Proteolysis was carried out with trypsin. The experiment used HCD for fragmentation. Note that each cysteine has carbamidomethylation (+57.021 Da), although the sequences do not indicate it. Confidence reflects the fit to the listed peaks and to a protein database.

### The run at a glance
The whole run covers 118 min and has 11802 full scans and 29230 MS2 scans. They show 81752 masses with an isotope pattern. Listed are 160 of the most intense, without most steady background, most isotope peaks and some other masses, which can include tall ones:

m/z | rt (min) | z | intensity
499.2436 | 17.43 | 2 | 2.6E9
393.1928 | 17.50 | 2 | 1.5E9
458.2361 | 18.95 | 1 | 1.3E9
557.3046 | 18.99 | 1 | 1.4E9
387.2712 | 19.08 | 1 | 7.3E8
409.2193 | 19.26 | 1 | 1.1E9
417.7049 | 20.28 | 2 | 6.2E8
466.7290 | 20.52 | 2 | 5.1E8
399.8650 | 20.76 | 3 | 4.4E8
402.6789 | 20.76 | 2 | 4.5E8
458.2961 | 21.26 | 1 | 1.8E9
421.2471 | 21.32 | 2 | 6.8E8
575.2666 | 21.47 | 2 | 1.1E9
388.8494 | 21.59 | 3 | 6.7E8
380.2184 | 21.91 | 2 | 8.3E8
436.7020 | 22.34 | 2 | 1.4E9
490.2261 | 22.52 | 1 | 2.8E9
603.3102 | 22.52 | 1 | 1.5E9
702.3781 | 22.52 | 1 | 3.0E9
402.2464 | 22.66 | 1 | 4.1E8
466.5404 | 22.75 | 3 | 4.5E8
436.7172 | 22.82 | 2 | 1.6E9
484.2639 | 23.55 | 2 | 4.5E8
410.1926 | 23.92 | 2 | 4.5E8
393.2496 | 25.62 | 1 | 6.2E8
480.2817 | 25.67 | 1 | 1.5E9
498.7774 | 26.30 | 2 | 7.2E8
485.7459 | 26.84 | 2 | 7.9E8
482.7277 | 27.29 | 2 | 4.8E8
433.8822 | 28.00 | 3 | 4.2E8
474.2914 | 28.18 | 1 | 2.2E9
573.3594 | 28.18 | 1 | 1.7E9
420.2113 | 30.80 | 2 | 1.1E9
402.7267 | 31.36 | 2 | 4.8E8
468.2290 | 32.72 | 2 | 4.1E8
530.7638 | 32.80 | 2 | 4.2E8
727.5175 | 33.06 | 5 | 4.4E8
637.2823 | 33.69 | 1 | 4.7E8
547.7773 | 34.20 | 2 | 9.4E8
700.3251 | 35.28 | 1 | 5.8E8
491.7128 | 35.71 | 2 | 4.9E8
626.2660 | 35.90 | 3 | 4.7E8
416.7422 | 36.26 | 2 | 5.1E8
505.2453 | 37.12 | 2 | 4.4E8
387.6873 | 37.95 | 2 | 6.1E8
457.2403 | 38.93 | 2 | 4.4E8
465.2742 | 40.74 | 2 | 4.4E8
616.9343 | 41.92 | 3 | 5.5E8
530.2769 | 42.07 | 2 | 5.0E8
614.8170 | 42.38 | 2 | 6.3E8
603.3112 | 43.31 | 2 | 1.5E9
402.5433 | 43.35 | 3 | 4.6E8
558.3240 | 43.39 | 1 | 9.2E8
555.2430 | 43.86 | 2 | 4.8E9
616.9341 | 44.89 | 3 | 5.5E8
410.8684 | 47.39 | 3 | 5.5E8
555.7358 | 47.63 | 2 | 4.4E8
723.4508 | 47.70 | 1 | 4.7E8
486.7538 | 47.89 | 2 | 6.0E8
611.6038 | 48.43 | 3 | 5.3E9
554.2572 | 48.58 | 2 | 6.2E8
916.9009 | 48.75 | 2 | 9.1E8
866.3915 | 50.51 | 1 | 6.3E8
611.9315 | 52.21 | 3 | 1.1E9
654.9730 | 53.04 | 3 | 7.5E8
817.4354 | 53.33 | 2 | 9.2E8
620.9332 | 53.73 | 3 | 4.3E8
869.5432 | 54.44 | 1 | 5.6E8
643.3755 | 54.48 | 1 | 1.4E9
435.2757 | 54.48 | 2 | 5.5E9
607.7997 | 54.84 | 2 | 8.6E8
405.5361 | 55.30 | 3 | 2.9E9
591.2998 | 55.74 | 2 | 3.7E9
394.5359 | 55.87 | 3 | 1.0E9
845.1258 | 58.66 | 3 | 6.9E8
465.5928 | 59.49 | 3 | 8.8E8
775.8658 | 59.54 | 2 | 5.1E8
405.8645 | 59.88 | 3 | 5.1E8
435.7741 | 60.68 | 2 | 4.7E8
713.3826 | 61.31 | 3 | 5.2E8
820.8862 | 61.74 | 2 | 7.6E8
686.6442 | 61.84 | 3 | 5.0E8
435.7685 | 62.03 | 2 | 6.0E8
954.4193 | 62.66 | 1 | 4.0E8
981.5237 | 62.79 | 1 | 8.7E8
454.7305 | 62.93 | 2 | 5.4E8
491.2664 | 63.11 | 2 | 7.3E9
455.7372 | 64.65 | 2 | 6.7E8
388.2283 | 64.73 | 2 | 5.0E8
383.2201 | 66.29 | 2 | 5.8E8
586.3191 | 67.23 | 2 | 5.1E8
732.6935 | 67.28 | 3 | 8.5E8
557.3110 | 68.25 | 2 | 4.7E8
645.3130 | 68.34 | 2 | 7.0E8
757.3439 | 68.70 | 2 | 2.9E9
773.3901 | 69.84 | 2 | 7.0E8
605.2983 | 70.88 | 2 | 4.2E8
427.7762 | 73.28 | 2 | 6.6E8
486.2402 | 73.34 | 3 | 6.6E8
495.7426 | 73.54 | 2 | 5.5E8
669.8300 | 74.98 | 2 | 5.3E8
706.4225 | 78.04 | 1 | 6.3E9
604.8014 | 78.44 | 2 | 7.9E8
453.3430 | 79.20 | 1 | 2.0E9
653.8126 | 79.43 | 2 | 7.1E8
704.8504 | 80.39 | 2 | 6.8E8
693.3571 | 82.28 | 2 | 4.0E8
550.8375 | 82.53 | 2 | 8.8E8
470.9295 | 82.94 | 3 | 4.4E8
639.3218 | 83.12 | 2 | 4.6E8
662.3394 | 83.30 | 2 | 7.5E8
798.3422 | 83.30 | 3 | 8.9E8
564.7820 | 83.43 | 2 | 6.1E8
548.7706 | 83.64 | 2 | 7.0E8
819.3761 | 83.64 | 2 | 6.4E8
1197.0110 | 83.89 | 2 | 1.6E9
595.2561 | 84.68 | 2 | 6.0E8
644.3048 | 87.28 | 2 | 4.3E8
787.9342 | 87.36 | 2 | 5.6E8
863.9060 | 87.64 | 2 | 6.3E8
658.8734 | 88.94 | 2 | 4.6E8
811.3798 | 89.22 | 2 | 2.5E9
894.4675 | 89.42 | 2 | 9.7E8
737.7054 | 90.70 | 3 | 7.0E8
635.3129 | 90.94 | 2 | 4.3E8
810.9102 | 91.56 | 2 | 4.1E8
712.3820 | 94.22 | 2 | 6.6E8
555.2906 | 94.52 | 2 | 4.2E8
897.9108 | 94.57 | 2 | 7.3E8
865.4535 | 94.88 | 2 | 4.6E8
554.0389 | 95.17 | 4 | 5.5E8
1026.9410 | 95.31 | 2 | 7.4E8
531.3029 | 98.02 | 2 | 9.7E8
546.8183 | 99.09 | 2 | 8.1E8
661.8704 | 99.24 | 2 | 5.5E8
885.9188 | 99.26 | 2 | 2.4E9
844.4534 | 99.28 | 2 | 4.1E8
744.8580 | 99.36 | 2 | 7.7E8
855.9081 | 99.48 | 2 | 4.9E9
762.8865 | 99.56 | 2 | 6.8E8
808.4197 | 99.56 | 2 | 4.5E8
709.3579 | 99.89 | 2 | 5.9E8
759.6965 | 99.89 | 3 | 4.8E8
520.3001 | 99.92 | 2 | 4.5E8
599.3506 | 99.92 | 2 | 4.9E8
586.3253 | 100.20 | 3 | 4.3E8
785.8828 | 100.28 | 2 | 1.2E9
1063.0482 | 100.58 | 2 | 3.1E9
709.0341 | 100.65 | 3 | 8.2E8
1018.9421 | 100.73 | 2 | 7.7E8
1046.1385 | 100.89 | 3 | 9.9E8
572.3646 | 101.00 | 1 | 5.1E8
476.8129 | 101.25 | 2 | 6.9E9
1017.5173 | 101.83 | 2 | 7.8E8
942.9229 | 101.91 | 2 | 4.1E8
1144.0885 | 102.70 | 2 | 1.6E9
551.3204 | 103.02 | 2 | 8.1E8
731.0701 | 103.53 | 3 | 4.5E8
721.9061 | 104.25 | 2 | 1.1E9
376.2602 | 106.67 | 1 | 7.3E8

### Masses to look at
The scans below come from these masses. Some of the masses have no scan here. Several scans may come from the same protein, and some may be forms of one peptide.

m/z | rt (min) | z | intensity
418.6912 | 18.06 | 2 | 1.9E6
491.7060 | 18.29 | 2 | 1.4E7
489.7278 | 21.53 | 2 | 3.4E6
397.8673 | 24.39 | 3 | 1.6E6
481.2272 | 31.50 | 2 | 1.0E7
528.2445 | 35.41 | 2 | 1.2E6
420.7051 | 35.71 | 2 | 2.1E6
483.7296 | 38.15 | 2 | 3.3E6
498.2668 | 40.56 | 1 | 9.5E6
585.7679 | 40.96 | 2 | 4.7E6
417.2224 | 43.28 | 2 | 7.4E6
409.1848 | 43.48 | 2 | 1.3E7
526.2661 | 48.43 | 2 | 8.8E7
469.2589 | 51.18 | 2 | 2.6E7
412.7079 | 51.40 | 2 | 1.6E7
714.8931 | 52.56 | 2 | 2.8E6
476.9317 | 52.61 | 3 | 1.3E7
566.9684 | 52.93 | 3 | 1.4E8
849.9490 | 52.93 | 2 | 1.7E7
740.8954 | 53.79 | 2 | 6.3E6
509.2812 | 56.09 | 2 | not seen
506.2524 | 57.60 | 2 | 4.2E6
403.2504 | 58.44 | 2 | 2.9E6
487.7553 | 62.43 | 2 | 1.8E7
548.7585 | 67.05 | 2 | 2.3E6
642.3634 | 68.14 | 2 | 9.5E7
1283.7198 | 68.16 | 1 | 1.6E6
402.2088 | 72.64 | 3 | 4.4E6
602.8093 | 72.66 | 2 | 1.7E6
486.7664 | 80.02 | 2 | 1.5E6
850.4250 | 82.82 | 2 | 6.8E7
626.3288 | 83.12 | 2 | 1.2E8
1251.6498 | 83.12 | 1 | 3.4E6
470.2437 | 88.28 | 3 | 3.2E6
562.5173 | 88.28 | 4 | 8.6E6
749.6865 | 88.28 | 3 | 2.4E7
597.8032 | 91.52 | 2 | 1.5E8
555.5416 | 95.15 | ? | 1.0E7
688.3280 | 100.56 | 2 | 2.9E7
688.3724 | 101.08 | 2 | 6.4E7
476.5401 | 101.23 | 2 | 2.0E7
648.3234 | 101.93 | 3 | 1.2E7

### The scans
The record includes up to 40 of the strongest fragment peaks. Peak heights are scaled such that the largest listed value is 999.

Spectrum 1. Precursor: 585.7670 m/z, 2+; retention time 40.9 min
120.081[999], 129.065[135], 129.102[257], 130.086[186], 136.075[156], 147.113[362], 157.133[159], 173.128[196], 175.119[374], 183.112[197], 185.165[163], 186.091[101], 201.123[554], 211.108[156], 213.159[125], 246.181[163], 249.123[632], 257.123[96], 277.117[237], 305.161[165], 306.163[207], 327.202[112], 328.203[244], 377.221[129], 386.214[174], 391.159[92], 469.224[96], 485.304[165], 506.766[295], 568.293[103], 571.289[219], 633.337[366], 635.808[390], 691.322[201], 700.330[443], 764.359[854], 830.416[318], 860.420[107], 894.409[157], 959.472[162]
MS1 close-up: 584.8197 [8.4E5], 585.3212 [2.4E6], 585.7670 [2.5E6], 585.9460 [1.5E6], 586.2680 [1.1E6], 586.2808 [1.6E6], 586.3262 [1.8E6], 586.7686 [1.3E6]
Top candidate: FENM(ox)GAQMVK
P(correct): 99%
Ion assignments: 120.081 = F immonium, 129.102 = y1-H2O, 130.086 = y1-NH3, 147.113 = y1, 246.181 = y2, 249.123 = a2, 257.123 = internal GAQ, 277.117 = b2, 377.221 = y3, 391.159 = b3, 633.337 = y6, 830.416 = y8-CH4SO, 894.409 = y8

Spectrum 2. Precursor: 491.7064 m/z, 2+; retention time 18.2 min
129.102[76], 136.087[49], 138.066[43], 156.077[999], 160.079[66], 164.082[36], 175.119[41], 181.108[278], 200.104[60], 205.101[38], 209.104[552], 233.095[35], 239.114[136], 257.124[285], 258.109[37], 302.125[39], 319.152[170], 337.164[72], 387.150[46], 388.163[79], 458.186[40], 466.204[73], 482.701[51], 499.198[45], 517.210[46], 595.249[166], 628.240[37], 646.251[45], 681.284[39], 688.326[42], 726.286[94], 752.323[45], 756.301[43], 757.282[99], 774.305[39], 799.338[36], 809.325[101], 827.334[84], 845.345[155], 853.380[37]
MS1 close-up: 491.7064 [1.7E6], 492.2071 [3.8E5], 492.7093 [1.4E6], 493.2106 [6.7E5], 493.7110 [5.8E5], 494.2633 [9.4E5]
Top candidate: HAQEEMTH
P(correct): 99%
Ion assignments: 138.066 = y1-H2O, 156.077 = y1, 181.108 = a2, 200.104 = internal AQ, 205.101 = internal MT-CO, 209.104 = b2, 233.095 = internal MT, 239.114 = y2-H2O, 257.124 = y2, 258.109 = internal QE, 319.152 = b3-H2O, 337.164 = b3, 387.150 = internal QEE, 388.163 = y3, 458.186 = internal AQEE, 466.204 = b4, 482.701 = prec-H2O++, 499.198 = y4-H2O, 517.210 = y4, 595.249 = b5, 628.240 = y5-H2O, 646.251 = y5, 726.286 = b6, 756.301 = y6-H2O, 757.282 = y6-NH3, 774.305 = y6, 799.338 = a7, 809.325 = b7-H2O, 827.334 = b7, 845.345 = y7

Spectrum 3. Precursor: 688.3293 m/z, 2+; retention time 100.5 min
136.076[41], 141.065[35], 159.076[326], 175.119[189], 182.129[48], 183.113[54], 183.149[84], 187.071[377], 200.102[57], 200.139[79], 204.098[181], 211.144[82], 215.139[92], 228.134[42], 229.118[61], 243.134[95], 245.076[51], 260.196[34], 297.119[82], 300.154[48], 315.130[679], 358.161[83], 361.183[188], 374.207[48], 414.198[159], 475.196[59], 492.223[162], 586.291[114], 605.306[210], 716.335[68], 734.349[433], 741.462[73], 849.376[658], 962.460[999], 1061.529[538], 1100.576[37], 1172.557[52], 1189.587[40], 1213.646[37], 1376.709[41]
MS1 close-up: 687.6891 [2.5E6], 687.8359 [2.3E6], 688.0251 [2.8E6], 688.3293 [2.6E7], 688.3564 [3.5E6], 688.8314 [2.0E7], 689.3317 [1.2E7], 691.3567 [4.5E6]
Top candidate: DAQVLDELMGER
P(correct): 99%
Ion assignments: 159.076 = a2, 175.119 = y1, 187.071 = b2, 200.102 = internal AQ, 200.139 = internal QV-CO, 215.139 = internal EL-CO, 228.134 = internal QV, 229.118 = internal LD, 243.134 = internal EL, 245.076 = internal DE, 297.119 = b3-H2O, 315.130 = b3, 358.161 = internal LDE, 361.183 = y3, 414.198 = b4, 475.196 = y4-NH3, 492.223 = y4, 586.291 = y10-H2O++, 605.306 = y5, 716.335 = y6-H2O, 734.349 = y6, 849.376 = y7, 962.460 = y8, 1061.529 = y9, 1172.557 = y10-NH3, 1189.587 = y10

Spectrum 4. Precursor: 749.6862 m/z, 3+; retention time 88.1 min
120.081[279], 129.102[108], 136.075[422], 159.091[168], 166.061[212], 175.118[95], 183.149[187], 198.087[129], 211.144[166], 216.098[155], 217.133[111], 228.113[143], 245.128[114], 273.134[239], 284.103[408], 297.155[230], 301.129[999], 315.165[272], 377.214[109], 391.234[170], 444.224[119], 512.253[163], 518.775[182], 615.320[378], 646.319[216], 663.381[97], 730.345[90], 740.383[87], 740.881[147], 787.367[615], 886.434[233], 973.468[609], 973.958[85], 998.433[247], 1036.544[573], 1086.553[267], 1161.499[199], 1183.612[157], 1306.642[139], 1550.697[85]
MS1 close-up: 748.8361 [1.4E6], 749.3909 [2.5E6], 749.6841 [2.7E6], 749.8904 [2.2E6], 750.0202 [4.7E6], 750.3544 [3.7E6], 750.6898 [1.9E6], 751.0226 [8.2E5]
Top candidate: YHPLWDQ(deam)GYLSVGDTHTTR
P(correct): 90%
Ion assignments: 136.075 = Y immonium, 159.091 = W immonium, 175.118 = y1, 183.149 = internal PL-CO, 211.144 = internal PL, 273.134 = a2, 301.129 = b2, 377.214 = y3, 615.320 = y5, 730.345 = y6, 787.367 = y7, 886.434 = y8, 973.468 = y9, 973.958 = y17++, 998.433 = b8, 1086.553 = y10, 1161.499 = b9, 1306.642 = y12, 1550.697 = y14

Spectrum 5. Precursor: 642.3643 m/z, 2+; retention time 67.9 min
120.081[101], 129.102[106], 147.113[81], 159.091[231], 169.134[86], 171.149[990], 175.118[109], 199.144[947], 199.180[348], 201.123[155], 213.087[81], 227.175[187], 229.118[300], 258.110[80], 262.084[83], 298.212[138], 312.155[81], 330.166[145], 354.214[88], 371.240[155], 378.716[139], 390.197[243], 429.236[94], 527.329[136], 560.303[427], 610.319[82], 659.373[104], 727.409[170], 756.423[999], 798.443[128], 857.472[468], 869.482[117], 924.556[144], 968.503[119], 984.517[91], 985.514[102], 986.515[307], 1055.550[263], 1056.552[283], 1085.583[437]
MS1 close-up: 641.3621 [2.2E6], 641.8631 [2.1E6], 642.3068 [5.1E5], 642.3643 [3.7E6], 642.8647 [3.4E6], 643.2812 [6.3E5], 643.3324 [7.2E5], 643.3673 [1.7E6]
Top candidate: VVVETPVGLNEK
P(correct): 99%
Ion assignments: 129.102 = y1-H2O, 147.113 = y1, 171.149 = a2, 199.144 = b2, 201.123 = internal VE-CO, 229.118 = internal VE, 298.212 = b3, 312.155 = internal VET-H2O, 330.166 = internal VET, 378.716 = y7++, 390.197 = y3, 429.236 = y8++, 560.303 = y5, 610.319 = internal PVGLNE, 659.373 = y6, 756.423 = y7, 857.472 = y8, 968.503 = y9-H2O, 986.515 = y9, 1085.583 = y10
Apparently also in the isolation window: ILADAAAEGVPVR (2+, m/z 641.36): 175.118 = y1, 227.175 = b2, 371.240 = y3, 527.329 = y5, 727.409 = y7, 798.443 = y8, 869.482 = y9, 1055.550 = y11

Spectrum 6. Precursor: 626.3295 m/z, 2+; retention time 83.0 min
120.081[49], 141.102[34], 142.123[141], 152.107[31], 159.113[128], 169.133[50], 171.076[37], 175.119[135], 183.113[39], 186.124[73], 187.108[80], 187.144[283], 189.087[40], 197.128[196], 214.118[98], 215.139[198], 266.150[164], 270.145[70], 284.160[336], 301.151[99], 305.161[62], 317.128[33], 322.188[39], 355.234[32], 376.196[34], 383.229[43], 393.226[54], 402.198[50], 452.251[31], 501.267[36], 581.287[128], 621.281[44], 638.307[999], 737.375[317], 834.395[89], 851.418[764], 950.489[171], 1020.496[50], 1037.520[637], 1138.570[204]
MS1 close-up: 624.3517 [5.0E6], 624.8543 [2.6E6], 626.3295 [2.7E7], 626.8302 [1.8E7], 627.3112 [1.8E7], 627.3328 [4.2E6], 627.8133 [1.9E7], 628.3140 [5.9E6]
Top candidate: VTSVNIGGMAFR
P(correct): 98%
Ion assignments: 120.081 = F immonium, 175.119 = y1, 183.113 = b2-H2O, 270.145 = b3-H2O, 301.151 = internal SVN, 305.161 = y2-NH3, 317.128 = internal GGMA, 322.188 = y2, 376.196 = y7++, 393.226 = y3, 402.198 = internal TSVN, 501.267 = b5, 581.287 = y5, 621.281 = y6-NH3, 638.307 = y6

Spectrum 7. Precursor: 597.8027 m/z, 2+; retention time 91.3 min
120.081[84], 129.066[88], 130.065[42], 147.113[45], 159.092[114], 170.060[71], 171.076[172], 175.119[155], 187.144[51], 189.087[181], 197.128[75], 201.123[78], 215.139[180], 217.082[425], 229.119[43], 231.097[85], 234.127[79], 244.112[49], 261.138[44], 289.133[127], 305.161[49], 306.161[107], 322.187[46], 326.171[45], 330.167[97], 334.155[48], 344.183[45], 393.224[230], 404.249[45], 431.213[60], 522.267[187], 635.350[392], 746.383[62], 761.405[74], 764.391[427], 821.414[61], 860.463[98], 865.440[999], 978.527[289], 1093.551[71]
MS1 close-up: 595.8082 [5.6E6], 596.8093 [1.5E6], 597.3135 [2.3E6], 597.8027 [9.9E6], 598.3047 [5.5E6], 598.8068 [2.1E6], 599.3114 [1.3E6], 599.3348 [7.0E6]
Top candidate: unassigned

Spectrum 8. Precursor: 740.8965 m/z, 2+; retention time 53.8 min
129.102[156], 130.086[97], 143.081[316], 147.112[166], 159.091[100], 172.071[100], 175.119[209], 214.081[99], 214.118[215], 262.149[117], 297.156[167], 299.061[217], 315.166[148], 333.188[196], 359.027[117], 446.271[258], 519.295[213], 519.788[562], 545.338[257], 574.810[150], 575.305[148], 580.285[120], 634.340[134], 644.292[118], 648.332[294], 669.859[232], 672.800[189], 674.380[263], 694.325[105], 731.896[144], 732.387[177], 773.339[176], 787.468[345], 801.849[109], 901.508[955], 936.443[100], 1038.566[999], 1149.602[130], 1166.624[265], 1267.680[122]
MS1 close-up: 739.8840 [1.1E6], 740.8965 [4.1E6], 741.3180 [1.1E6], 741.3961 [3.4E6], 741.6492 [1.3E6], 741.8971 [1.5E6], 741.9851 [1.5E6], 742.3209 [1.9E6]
Top candidate: no confident match

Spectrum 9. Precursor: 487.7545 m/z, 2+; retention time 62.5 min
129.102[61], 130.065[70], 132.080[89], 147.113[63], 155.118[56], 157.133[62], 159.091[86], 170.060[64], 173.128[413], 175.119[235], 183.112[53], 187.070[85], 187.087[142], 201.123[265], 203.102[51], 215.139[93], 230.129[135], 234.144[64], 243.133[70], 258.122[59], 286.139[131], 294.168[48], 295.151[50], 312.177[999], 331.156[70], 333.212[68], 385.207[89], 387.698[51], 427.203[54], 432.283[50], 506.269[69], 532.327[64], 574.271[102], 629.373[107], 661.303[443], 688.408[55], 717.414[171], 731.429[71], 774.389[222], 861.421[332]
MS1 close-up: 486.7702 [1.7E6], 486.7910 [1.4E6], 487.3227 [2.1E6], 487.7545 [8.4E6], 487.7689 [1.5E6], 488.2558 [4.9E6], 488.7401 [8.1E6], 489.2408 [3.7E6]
Top candidate: ISLSFDHR
P(correct): 99%
Ion assignments: 173.128 = a2, 175.119 = y1, 183.112 = b2-H2O, 201.123 = b2, 294.168 = y2-H2O, 295.151 = y2-NH3, 312.177 = y2, 331.156 = y5++, 387.698 = y6++, 427.203 = y3, 574.271 = y4, 661.303 = y5, 774.389 = y6, 861.421 = y7

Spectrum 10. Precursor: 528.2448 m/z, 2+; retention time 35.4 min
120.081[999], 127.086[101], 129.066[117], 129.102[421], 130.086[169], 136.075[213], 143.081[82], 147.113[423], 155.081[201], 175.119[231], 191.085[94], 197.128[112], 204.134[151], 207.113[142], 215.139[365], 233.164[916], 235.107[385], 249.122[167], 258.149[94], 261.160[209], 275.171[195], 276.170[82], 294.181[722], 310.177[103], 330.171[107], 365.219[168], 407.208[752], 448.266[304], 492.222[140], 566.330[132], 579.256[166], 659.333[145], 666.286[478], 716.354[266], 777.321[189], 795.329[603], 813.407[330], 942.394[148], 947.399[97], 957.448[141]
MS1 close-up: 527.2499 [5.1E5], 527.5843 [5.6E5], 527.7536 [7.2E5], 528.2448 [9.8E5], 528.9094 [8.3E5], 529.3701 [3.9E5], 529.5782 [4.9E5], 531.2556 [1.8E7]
Top candidate: LFESSGCAGK
P(correct): 99%
Ion assignments: 120.081 = F immonium, 129.066 = internal AG, 129.102 = y1-H2O, 130.086 = y1-NH3, 147.113 = y1, 204.134 = y2, 233.164 = a2, 261.160 = b2, 275.171 = y3, 492.222 = y5, 579.256 = y6, 666.286 = y7, 777.321 = y8-H2O, 795.329 = y8, 942.394 = y9

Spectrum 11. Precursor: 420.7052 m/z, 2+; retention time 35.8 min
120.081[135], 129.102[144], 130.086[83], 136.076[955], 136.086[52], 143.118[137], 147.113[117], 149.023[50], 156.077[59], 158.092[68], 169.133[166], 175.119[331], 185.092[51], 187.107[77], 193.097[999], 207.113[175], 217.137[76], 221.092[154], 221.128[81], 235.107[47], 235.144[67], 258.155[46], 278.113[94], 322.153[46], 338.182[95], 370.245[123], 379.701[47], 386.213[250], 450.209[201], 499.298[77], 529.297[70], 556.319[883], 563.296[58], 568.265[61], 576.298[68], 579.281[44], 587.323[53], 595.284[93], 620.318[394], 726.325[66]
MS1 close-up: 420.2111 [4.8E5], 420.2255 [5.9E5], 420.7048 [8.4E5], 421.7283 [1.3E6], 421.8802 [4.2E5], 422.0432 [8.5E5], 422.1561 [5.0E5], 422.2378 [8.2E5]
Top candidate: GYGLQM(ox)R
P(correct): 99%
Ion assignments: 136.076 = Y immonium, 158.092 = y1-NH3, 175.119 = y1, 193.097 = a2, 221.092 = b2, 258.155 = y2-CH4SO, 278.113 = b3, 322.153 = y2, 386.213 = y3-CH4SO, 450.209 = y3, 499.298 = y4-CH4SO, 556.319 = y5-CH4SO, 563.296 = y4, 620.318 = y5

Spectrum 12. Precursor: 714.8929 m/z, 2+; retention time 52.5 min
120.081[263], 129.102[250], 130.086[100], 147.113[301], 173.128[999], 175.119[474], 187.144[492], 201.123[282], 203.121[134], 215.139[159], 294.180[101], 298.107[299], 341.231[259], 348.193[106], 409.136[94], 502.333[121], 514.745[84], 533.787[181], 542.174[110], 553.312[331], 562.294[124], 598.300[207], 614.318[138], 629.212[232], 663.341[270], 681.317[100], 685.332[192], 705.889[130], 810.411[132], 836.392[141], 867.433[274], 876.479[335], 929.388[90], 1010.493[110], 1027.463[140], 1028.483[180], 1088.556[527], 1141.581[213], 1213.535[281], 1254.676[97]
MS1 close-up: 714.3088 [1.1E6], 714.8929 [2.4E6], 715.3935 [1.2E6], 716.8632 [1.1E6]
Top candidate: IARPDASSETLIR
P(correct): 99%
Ion assignments: 175.119 = y1, 341.231 = b3, 502.333 = y4, 514.745 = b10++, 553.312 = b5, 562.294 = b11-H2O++, 614.318 = y11-NH3++, 705.889 = prec-H2O++, 876.479 = y8, 1010.493 = b10-H2O, 1028.483 = b10, 1088.556 = y10, 1141.581 = b11, 1254.676 = b12

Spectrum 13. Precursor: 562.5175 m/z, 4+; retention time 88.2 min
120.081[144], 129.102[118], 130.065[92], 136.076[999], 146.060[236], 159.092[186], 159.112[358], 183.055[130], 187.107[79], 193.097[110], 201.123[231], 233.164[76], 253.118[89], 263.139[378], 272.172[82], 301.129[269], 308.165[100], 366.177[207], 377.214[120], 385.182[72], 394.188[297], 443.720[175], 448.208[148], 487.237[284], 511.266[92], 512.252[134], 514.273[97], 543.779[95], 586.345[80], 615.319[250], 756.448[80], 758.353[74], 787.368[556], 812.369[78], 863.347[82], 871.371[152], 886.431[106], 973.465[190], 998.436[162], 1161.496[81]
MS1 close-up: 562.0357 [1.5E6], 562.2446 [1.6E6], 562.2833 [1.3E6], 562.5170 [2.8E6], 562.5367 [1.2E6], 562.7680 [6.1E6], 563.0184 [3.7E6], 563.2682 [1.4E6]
The same neutral mass as scan 4, in a different charge state and at about the same time. Recurring here: that scan's b2, b8, b9, y3, y5, y7, y8 and y9.
Top candidate: YHPLWDQ(deam)GYLSVGDTHTTR
P(correct): 95%
Ion assignments: 136.076 = Y immonium, 159.092 = W immonium, 159.112 = internal SV-CO, 187.107 = internal SV, 201.123 = internal LS, 301.129 = b2, 308.165 = y5++, 377.214 = y3, 385.182 = y7-H2O++, 394.188 = y7++, 443.720 = y8++, 487.237 = y9++, 511.266 = b4, 512.252 = internal PLWD, 514.273 = y4, 543.779 = y10++, 615.319 = y5, 787.368 = y7, 812.369 = b6, 886.431 = y8, 973.465 = y9, 998.436 = b8, 1161.496 = b9

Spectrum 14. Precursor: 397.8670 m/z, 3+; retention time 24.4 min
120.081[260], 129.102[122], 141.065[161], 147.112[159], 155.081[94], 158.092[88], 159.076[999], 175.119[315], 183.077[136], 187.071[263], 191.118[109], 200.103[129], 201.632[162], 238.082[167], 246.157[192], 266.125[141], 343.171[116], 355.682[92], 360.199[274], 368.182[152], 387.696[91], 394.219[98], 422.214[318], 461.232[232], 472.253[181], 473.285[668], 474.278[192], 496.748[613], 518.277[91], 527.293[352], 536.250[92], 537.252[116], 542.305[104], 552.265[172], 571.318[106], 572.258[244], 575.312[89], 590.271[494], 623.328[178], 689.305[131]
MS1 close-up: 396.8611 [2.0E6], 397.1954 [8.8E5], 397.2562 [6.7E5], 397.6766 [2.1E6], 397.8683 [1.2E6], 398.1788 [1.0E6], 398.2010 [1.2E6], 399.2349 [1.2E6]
Top candidate: AQAFEQDRAR
P(correct): 99%
Ion assignments: 120.081 = F immonium, 158.092 = y1-NH3, 175.119 = y1, 183.077 = b2-NH3, 200.103 = b2, 201.632 = y3++, 246.157 = y2, 343.171 = internal DRA, 387.696 = y6++, 461.232 = y7++, 496.748 = y8++, 552.265 = y9-NH3++

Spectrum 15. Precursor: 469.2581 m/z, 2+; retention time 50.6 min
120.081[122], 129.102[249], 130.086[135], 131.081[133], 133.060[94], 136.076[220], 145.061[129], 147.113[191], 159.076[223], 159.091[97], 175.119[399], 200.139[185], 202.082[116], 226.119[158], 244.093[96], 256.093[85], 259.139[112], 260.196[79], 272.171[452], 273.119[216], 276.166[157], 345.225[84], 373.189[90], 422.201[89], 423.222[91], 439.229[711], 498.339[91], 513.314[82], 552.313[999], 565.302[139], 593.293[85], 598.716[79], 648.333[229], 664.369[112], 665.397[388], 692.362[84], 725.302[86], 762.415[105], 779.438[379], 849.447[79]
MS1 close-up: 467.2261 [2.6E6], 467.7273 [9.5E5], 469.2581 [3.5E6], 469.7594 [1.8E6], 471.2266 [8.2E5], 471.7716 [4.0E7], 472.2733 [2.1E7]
Top candidate: ASNLLYTR
P(correct): 99%
Ion assignments: 131.081 = a2, 136.076 = Y immonium, 159.076 = b2, 175.119 = y1, 202.082 = internal SN, 256.093 = b3-NH3, 259.139 = y2-NH3, 273.119 = b3, 276.166 = y2, 422.201 = y3-NH3, 439.229 = y3, 552.313 = y4, 665.397 = y5, 762.415 = y6-NH3, 779.438 = y6, 849.447 = y7-NH3

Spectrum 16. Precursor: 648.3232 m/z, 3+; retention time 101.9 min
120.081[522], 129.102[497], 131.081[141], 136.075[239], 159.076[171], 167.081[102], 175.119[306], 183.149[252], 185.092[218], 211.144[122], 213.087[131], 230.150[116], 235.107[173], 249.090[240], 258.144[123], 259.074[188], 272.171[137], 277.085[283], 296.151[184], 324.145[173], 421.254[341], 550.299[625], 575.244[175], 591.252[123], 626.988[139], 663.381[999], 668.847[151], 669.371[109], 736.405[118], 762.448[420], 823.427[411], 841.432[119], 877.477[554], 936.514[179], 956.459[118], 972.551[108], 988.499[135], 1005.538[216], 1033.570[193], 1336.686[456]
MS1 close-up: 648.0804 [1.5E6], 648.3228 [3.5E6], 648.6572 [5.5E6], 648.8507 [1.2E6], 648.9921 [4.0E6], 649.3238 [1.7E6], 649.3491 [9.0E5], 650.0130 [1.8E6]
Top candidate: METNKPSFQDVLEFVR picked at isotope +3
P(correct): 50%
Competing matches: METN(deam)KPSFQDVLEFVR picked at isotope +2 (prob. 40%)
A deamidated peptide is hard to tell from a heavier isotope of the unmodified one.
Ion assignments for the leading candidate: 120.081 = F immonium, 167.081 = internal PS-H2O, 175.119 = y1, 185.092 = internal PS, 235.107 = internal SF, 421.254 = y3, 550.299 = y4, 575.244 = internal PSFQD, 663.381 = y5, 668.847 = y11++, 762.448 = y6, 877.477 = y7, 988.499 = y8-NH3, 1005.538 = y8, 1336.686 = y11

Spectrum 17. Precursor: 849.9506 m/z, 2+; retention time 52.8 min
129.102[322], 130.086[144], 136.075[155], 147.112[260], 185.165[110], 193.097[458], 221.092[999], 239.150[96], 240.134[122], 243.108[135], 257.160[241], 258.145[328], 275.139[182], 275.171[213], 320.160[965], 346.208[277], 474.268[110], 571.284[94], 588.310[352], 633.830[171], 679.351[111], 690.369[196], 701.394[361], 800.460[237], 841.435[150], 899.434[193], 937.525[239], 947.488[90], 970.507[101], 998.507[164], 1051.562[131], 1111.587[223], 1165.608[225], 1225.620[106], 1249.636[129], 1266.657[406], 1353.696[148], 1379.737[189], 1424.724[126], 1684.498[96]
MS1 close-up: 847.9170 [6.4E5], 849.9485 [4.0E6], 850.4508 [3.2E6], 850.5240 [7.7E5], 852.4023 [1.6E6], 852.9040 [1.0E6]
Top candidate: GYVLTNNHVINQAQK
P(correct): 99%
Ion assignments: 129.102 = y1-H2O, 130.086 = y1-NH3, 136.075 = Y immonium, 147.112 = y1, 193.097 = a2, 221.092 = b2, 243.108 = internal NQ, 257.160 = y2-H2O, 258.145 = y2-NH3, 275.171 = y2, 320.160 = b3, 346.208 = y3, 474.268 = y4, 571.284 = y5-NH3, 588.310 = y5, 633.830 = y11++, 690.369 = y12++, 701.394 = y6, 800.460 = y7, 841.435 = prec-NH3++, 899.434 = b8, 937.525 = y8, 970.507 = a9, 998.507 = b9, 1051.562 = y9, 1111.587 = b10, 1165.608 = y10, 1225.620 = b11, 1249.636 = y11-NH3, 1266.657 = y11, 1353.696 = b12, 1379.737 = y12, 1424.724 = b13

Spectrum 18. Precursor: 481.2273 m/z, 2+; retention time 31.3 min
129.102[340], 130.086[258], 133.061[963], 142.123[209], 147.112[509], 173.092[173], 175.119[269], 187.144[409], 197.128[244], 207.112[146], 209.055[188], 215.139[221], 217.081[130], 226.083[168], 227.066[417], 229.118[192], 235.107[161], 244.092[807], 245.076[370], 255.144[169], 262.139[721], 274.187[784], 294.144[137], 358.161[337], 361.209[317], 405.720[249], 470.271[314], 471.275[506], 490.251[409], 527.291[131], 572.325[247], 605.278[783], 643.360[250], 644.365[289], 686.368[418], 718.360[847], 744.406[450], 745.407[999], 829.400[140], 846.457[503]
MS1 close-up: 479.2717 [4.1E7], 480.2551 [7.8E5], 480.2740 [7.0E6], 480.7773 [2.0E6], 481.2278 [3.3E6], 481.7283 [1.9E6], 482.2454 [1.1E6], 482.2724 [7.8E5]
Top candidate: DQIDEVDK
P(correct): 99%
Ion assignments: 129.102 = y1-H2O, 130.086 = y1-NH3, 147.112 = y1, 226.083 = b2-H2O, 227.066 = b2-NH3, 244.092 = b2, 262.139 = y2, 358.161 = internal IDE, 361.209 = y3, 490.251 = y4, 605.278 = y5, 718.360 = y6, 829.400 = y7-NH3

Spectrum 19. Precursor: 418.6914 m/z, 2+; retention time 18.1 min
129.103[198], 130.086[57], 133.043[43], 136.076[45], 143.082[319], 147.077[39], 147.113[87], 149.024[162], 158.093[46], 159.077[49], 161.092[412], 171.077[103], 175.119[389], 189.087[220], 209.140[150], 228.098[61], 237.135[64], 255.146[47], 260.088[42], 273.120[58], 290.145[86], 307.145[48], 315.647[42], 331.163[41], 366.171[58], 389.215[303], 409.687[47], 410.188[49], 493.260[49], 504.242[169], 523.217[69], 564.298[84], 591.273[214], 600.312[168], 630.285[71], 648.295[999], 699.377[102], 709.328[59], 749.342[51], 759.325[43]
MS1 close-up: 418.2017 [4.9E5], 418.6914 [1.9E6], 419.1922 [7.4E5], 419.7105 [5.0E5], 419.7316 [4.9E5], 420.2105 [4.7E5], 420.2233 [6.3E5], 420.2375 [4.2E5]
Top candidate: STGSDVDR
P(correct): 99%
Ion assignments: 158.093 = y1-NH3, 159.077 = internal TG, 161.092 = a2, 171.077 = b2-H2O, 175.119 = y1, 189.087 = b2, 228.098 = b3-H2O, 260.088 = internal GSD, 273.120 = y2-NH3, 290.145 = y2, 315.647 = y6-H2O++, 366.171 = y7-H2O++, 389.215 = y3, 409.687 = prec-H2O++, 410.188 = prec-H2O++ isotope, 504.242 = y4, 591.273 = y5, 630.285 = y6-H2O, 648.295 = y6, 749.342 = y7

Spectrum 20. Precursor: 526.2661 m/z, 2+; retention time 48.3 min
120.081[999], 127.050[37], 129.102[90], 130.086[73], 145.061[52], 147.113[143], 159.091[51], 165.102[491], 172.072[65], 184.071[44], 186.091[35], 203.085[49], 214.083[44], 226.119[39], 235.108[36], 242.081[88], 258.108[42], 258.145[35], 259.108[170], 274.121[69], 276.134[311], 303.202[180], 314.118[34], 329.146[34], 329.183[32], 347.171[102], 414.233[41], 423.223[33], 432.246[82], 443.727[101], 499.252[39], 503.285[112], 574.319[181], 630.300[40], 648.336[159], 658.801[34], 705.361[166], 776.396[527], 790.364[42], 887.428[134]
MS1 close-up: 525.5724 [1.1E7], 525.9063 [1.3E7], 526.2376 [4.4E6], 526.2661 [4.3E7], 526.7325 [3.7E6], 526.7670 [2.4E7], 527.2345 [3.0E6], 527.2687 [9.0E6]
Top candidate: no confident match

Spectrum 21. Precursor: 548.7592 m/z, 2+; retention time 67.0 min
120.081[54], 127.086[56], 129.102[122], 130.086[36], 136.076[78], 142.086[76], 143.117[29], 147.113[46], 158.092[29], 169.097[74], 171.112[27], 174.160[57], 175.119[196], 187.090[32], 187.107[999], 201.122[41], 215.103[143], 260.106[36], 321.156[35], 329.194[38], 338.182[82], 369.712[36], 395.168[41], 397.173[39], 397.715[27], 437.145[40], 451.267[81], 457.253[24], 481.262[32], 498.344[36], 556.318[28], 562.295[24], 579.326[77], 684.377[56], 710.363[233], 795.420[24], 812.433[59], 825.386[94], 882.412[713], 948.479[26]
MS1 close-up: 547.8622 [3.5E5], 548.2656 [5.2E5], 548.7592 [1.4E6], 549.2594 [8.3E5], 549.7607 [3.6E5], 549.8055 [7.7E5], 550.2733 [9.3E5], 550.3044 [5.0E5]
Top candidate: DVGDMQLYR
P(correct): 99%
Ion assignments: 136.076 = Y immonium, 158.092 = y1-NH3, 175.119 = y1, 187.107 = a2, 215.103 = b2, 260.106 = internal MQ, 321.156 = y2-NH3, 338.182 = y2, 451.267 = y3, 562.295 = y4-NH3, 579.326 = y4, 710.363 = y5, 825.386 = y6, 882.412 = y7

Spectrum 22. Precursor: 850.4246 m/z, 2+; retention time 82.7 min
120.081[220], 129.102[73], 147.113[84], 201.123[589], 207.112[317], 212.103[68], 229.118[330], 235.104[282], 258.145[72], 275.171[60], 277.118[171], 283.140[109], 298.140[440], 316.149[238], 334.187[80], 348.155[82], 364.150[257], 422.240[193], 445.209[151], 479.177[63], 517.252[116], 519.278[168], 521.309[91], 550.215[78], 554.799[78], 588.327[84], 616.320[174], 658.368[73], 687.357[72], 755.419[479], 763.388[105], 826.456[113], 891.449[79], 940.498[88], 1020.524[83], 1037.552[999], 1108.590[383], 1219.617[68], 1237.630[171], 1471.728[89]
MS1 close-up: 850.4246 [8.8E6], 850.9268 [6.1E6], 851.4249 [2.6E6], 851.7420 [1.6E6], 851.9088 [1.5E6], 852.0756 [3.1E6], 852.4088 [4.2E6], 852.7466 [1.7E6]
Top candidate: no peptide assigned

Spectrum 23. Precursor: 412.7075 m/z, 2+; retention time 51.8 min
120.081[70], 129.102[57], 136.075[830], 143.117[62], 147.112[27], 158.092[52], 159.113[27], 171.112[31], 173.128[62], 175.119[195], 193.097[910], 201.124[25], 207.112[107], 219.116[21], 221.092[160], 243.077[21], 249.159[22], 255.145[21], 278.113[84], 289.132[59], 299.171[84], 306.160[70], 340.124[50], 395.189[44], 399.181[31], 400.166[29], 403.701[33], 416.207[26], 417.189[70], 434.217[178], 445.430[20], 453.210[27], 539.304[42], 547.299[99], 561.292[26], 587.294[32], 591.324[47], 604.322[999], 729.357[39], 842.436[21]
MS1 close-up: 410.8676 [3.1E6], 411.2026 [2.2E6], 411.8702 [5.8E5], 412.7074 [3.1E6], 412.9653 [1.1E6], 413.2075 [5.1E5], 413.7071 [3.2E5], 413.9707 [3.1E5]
Compared with scan 11, this peptide measures about 16.00 Da lighter. Recurring here: that scan's b2, b3 and y1. Shifted by that mass: scan 11's y2 to 306.160, y3 to 434.217, y4 to 547.299, y5 to 604.322.
Top candidate: GYGLQMR
P(correct): 99%
Ion assignments: 136.075 = Y immonium, 143.117 = internal GL-CO, 158.092 = y1-NH3, 171.112 = internal GL, 175.119 = y1, 193.097 = a2, 221.092 = b2, 278.113 = b3, 289.132 = y2-NH3, 299.171 = internal GLQ, 306.160 = y2, 403.701 = prec-H2O++, 416.207 = y3-H2O, 417.189 = y3-NH3, 434.217 = y3, 547.299 = y4, 587.294 = y5-NH3, 604.322 = y5

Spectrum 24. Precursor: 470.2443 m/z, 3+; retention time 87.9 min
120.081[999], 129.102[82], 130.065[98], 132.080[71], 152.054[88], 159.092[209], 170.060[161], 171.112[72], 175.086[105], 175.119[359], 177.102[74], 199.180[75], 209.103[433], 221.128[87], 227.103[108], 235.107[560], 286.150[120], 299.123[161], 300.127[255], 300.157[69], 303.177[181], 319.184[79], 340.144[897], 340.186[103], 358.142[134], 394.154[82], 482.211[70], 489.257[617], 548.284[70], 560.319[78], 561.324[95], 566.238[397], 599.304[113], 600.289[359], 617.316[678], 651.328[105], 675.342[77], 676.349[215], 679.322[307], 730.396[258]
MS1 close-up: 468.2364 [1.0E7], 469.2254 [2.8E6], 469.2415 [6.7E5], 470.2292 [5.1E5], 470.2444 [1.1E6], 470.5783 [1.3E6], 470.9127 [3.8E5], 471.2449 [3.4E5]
Top candidate: AHMPEILQWQR
P(correct): 99%
Ion assignments: 159.092 = W immonium, 175.119 = y1, 209.103 = b2, 227.103 = internal PE, 286.150 = y2-NH3, 303.177 = y2, 340.144 = b3, 340.186 = internal PEI, 358.142 = internal MPE, 489.257 = y3, 566.238 = b5, 599.304 = y4-H2O, 600.289 = y4-NH3, 617.316 = y4, 651.328 = a6, 679.322 = b6, 730.396 = y5

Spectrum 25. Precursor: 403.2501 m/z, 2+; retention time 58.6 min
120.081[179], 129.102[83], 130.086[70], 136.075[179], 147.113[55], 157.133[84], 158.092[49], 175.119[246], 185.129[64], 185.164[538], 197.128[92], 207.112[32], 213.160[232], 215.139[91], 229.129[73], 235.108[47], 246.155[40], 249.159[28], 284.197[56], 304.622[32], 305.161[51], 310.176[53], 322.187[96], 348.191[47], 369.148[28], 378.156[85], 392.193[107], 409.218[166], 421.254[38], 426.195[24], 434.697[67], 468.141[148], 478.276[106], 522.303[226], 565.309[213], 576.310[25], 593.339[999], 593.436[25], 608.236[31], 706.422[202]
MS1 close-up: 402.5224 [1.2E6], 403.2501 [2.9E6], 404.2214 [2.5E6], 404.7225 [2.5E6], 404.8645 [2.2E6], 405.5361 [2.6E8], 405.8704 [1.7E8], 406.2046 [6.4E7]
Top candidate: VLAIYAR
P(correct): 98%
Ion assignments: 136.075 = Y immonium, 157.133 = internal LA-CO, 158.092 = y1-NH3, 175.119 = y1, 185.129 = internal LA, 185.164 = a2, 207.112 = internal YA-CO, 213.160 = b2, 229.129 = y2-NH3, 235.108 = internal YA, 246.155 = y2, 284.197 = b3, 348.191 = internal AIY, 392.193 = y3-NH3, 409.218 = y3, 522.303 = y4, 576.310 = y5-NH3, 593.339 = y5, 706.422 = y6

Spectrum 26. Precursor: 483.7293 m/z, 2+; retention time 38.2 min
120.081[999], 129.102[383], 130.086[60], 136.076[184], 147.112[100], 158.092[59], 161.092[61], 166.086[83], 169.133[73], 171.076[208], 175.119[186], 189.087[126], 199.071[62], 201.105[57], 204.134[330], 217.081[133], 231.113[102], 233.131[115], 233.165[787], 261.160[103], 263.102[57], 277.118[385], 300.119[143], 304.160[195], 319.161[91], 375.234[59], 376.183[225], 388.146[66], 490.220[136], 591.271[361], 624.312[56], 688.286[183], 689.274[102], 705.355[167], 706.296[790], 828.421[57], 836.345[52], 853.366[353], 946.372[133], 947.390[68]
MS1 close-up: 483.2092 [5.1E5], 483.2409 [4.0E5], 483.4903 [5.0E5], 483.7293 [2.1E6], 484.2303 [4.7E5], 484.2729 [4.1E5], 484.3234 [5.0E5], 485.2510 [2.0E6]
Top candidate: IFDTNGDGK
P(correct): 99%
Ion assignments: 120.081 = F immonium, 129.102 = y1-H2O, 130.086 = y1-NH3, 147.112 = y1, 189.087 = internal DT-CO, 199.071 = internal DT-H2O, 204.134 = y2, 217.081 = internal DT, 233.165 = a2, 261.160 = b2, 263.102 = internal FD, 319.161 = y3, 376.183 = b3, 388.146 = internal DTNG, 490.220 = y5, 591.271 = b5, 688.286 = y7-H2O, 689.274 = y7-NH3, 706.296 = y7, 836.345 = y8-NH3, 853.366 = y8

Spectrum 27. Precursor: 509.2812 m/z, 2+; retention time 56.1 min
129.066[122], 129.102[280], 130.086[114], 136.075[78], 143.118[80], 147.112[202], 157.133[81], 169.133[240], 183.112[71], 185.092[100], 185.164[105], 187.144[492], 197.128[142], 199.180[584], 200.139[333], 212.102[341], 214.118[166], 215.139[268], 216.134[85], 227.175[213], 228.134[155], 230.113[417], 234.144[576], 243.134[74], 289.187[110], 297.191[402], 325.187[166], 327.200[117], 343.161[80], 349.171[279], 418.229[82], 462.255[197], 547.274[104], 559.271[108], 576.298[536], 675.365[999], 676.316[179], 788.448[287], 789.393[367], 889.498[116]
Top candidate: GATLVNLDSK
P(correct): 99%
Ion assignments: 129.066 = b2, 129.102 = y1-H2O, 130.086 = y1-NH3, 147.112 = y1, 187.144 = internal TL-CO, 197.128 = internal TL-H2O, 200.139 = internal NL-CO, 212.102 = b3-H2O, 214.118 = internal VN, 215.139 = internal TL, 216.134 = y2-H2O, 228.134 = internal NL, 230.113 = b3, 234.144 = y2, 325.187 = b4-H2O, 327.200 = internal LVN, 343.161 = internal NLD, 349.171 = y3, 462.255 = y4, 559.271 = y5-NH3, 576.298 = y5, 675.365 = y6, 788.448 = y7, 889.498 = y8

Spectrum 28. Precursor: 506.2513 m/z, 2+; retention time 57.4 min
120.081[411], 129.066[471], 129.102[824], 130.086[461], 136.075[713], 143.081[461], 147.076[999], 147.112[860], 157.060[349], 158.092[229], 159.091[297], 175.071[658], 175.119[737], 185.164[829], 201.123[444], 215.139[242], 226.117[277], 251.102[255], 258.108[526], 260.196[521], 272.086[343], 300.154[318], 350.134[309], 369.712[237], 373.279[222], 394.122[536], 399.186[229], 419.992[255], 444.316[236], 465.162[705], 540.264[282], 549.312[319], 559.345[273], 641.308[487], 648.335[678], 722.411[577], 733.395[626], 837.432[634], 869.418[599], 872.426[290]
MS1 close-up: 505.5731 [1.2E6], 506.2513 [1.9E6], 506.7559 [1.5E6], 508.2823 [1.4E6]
Top candidate: SSDYDAIIK
P(correct): 99%
Ion assignments: 129.102 = y1-H2O, 130.086 = y1-NH3, 136.075 = Y immonium, 147.076 = a2, 147.112 = y1, 157.060 = b2-H2O, 175.071 = b2, 260.196 = y2, 272.086 = b3-H2O, 300.154 = internal DAI, 350.134 = internal YDA, 373.279 = y3, 394.122 = internal DYD, 444.316 = y4, 465.162 = internal DYDA, 559.345 = y5, 722.411 = y6, 837.432 = y7

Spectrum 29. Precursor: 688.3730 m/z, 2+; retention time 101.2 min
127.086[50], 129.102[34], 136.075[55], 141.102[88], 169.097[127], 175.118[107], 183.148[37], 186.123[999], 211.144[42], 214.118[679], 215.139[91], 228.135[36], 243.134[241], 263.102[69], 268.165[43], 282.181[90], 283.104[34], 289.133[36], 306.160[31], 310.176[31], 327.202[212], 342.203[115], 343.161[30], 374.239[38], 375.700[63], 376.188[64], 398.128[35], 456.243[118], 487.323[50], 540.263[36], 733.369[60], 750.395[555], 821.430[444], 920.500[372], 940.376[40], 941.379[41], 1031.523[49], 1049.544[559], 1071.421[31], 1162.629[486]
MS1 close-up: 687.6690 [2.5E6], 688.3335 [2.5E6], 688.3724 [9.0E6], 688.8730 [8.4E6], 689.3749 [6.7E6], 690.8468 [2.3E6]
Top candidate: NVIEVAPLAYMR
P(correct): 99%
Ion assignments: 136.075 = Y immonium, 141.102 = internal AP-CO, 169.097 = internal AP, 175.118 = y1, 183.148 = internal PL-CO, 186.123 = a2, 211.144 = internal PL, 214.118 = b2, 215.139 = internal IE-CO, 243.134 = internal IE, 268.165 = internal VAP, 282.181 = internal APL, 289.133 = y2-NH3, 306.160 = y2, 310.176 = b3-NH3, 327.202 = b3, 342.203 = internal VIE, 375.700 = y6++, 456.243 = b4, 540.263 = y4, 733.369 = y6-NH3, 750.395 = y6, 821.430 = y7, 920.500 = y8, 1031.523 = y9-H2O, 1049.544 = y9, 1162.629 = y10

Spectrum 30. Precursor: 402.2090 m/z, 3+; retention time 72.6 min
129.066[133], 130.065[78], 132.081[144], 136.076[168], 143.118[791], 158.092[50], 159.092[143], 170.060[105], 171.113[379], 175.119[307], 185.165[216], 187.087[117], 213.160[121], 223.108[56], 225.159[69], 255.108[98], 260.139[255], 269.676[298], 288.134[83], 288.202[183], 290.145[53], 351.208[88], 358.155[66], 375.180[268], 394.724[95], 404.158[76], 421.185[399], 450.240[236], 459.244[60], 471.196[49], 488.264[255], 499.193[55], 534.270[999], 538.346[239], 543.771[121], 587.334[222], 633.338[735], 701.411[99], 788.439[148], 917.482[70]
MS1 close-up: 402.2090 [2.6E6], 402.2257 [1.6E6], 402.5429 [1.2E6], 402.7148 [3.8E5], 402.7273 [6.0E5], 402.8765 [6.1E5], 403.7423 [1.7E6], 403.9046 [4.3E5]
Top candidate: TWESYHLIR
P(correct): 99%
Ion assignments: 136.076 = Y immonium, 158.092 = y1-NH3, 159.092 = W immonium, 175.119 = y1, 260.139 = a2, 269.676 = y4++, 288.134 = b2, 288.202 = y2, 351.208 = y5++, 394.724 = y6++, 450.240 = y7-H2O++, 459.244 = y7++, 538.346 = y4, 543.771 = y8-NH3++, 701.411 = y5, 788.439 = y6, 917.482 = y7

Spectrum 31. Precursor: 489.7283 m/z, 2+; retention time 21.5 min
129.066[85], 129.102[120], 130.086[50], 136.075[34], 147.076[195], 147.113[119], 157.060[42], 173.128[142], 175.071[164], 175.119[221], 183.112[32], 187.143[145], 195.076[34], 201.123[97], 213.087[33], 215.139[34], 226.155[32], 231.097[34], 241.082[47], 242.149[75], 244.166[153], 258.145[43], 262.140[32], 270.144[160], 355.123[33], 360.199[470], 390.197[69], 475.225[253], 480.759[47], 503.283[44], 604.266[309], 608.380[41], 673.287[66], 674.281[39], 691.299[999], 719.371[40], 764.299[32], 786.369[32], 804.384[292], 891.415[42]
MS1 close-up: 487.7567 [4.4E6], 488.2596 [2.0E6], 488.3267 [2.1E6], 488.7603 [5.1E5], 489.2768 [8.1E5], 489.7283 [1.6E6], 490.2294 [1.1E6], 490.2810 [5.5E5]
Top candidate: SSLSEDGQR
P(correct): 99%
Ion assignments: 147.076 = a2, 157.060 = b2-H2O, 173.128 = internal SL-CO, 175.071 = b2, 175.119 = y1, 183.112 = internal SL-H2O, 201.123 = internal SL, 270.144 = b3-H2O, 360.199 = y3, 475.225 = y4, 604.266 = y5, 673.287 = y6-H2O, 691.299 = y6, 786.369 = y7-H2O, 804.384 = y7, 891.415 = y8

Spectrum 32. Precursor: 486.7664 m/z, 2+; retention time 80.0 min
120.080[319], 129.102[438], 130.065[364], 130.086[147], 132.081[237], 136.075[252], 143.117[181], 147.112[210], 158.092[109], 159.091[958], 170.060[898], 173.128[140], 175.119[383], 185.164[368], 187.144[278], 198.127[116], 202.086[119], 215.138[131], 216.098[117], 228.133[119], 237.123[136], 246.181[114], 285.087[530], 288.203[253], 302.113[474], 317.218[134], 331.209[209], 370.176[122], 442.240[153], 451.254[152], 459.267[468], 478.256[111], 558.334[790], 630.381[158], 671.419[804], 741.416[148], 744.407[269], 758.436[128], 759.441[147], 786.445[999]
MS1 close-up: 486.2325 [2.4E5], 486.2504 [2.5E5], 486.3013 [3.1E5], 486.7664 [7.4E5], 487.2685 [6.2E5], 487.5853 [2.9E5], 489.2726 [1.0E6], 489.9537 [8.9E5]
Top candidate: WDIVQGVR
P(correct): 99%
Ion assignments: 158.092 = y1-NH3, 159.091 = W immonium, 175.119 = y1, 228.133 = internal VQ, 302.113 = b2, 331.209 = y3, 442.240 = y4-NH3, 459.267 = y4, 478.256 = prec-NH3++, 558.334 = y5, 671.419 = y6, 786.445 = y7

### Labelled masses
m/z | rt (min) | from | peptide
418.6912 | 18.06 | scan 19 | STGSDVDR
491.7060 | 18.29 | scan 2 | HAQEEMTH
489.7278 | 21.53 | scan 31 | SSLSEDGQR
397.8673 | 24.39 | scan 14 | AQAFEQDRAR
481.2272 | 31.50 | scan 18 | DQIDEVDK
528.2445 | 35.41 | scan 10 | LFESSGCAGK
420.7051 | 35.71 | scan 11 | GYGLQM(ox)R
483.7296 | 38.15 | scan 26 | IFDTNGDGK
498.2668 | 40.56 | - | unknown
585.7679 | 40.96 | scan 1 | FENM(ox)GAQMVK
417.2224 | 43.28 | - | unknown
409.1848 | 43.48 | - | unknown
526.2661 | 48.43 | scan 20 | unknown
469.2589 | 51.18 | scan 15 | ASNLLYTR
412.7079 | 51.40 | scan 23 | GYGLQMR
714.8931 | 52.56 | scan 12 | IARPDASSETLIR
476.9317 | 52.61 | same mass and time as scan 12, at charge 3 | IARPDASSETLIR
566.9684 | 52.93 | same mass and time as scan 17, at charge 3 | GYVLTNNHVINQAQK
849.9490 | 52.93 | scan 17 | GYVLTNNHVINQAQK
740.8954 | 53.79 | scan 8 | unknown
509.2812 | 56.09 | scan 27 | GATLVNLDSK
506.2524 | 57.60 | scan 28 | SSDYDAIIK
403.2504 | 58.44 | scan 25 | VLAIYAR
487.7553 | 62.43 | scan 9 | ISLSFDHR
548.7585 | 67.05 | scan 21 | DVGDMQLYR
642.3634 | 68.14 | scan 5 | VVVETPVGLNEK
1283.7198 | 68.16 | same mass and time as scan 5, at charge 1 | VVVETPVGLNEK
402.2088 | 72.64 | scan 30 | TWESYHLIR
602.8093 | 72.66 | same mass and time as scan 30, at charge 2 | TWESYHLIR
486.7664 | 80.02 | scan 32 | WDIVQGVR
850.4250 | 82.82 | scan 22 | unknown
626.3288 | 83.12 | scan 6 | VTSVNIGGMAFR
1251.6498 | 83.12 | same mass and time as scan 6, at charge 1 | VTSVNIGGMAFR
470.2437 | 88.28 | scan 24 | AHMPEILQWQR
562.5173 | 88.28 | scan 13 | YHPLWDQ(deam)GYLSVGDTHTTR
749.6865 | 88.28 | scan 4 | YHPLWDQ(deam)GYLSVGDTHTTR
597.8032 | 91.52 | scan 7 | unknown
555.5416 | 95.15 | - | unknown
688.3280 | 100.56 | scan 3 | DAQVLDELMGER
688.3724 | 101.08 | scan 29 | NVIEVAPLAYMR
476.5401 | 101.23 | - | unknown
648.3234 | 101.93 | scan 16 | METNKPSFQDVLEFVR picked at isotope +3 (uncertain)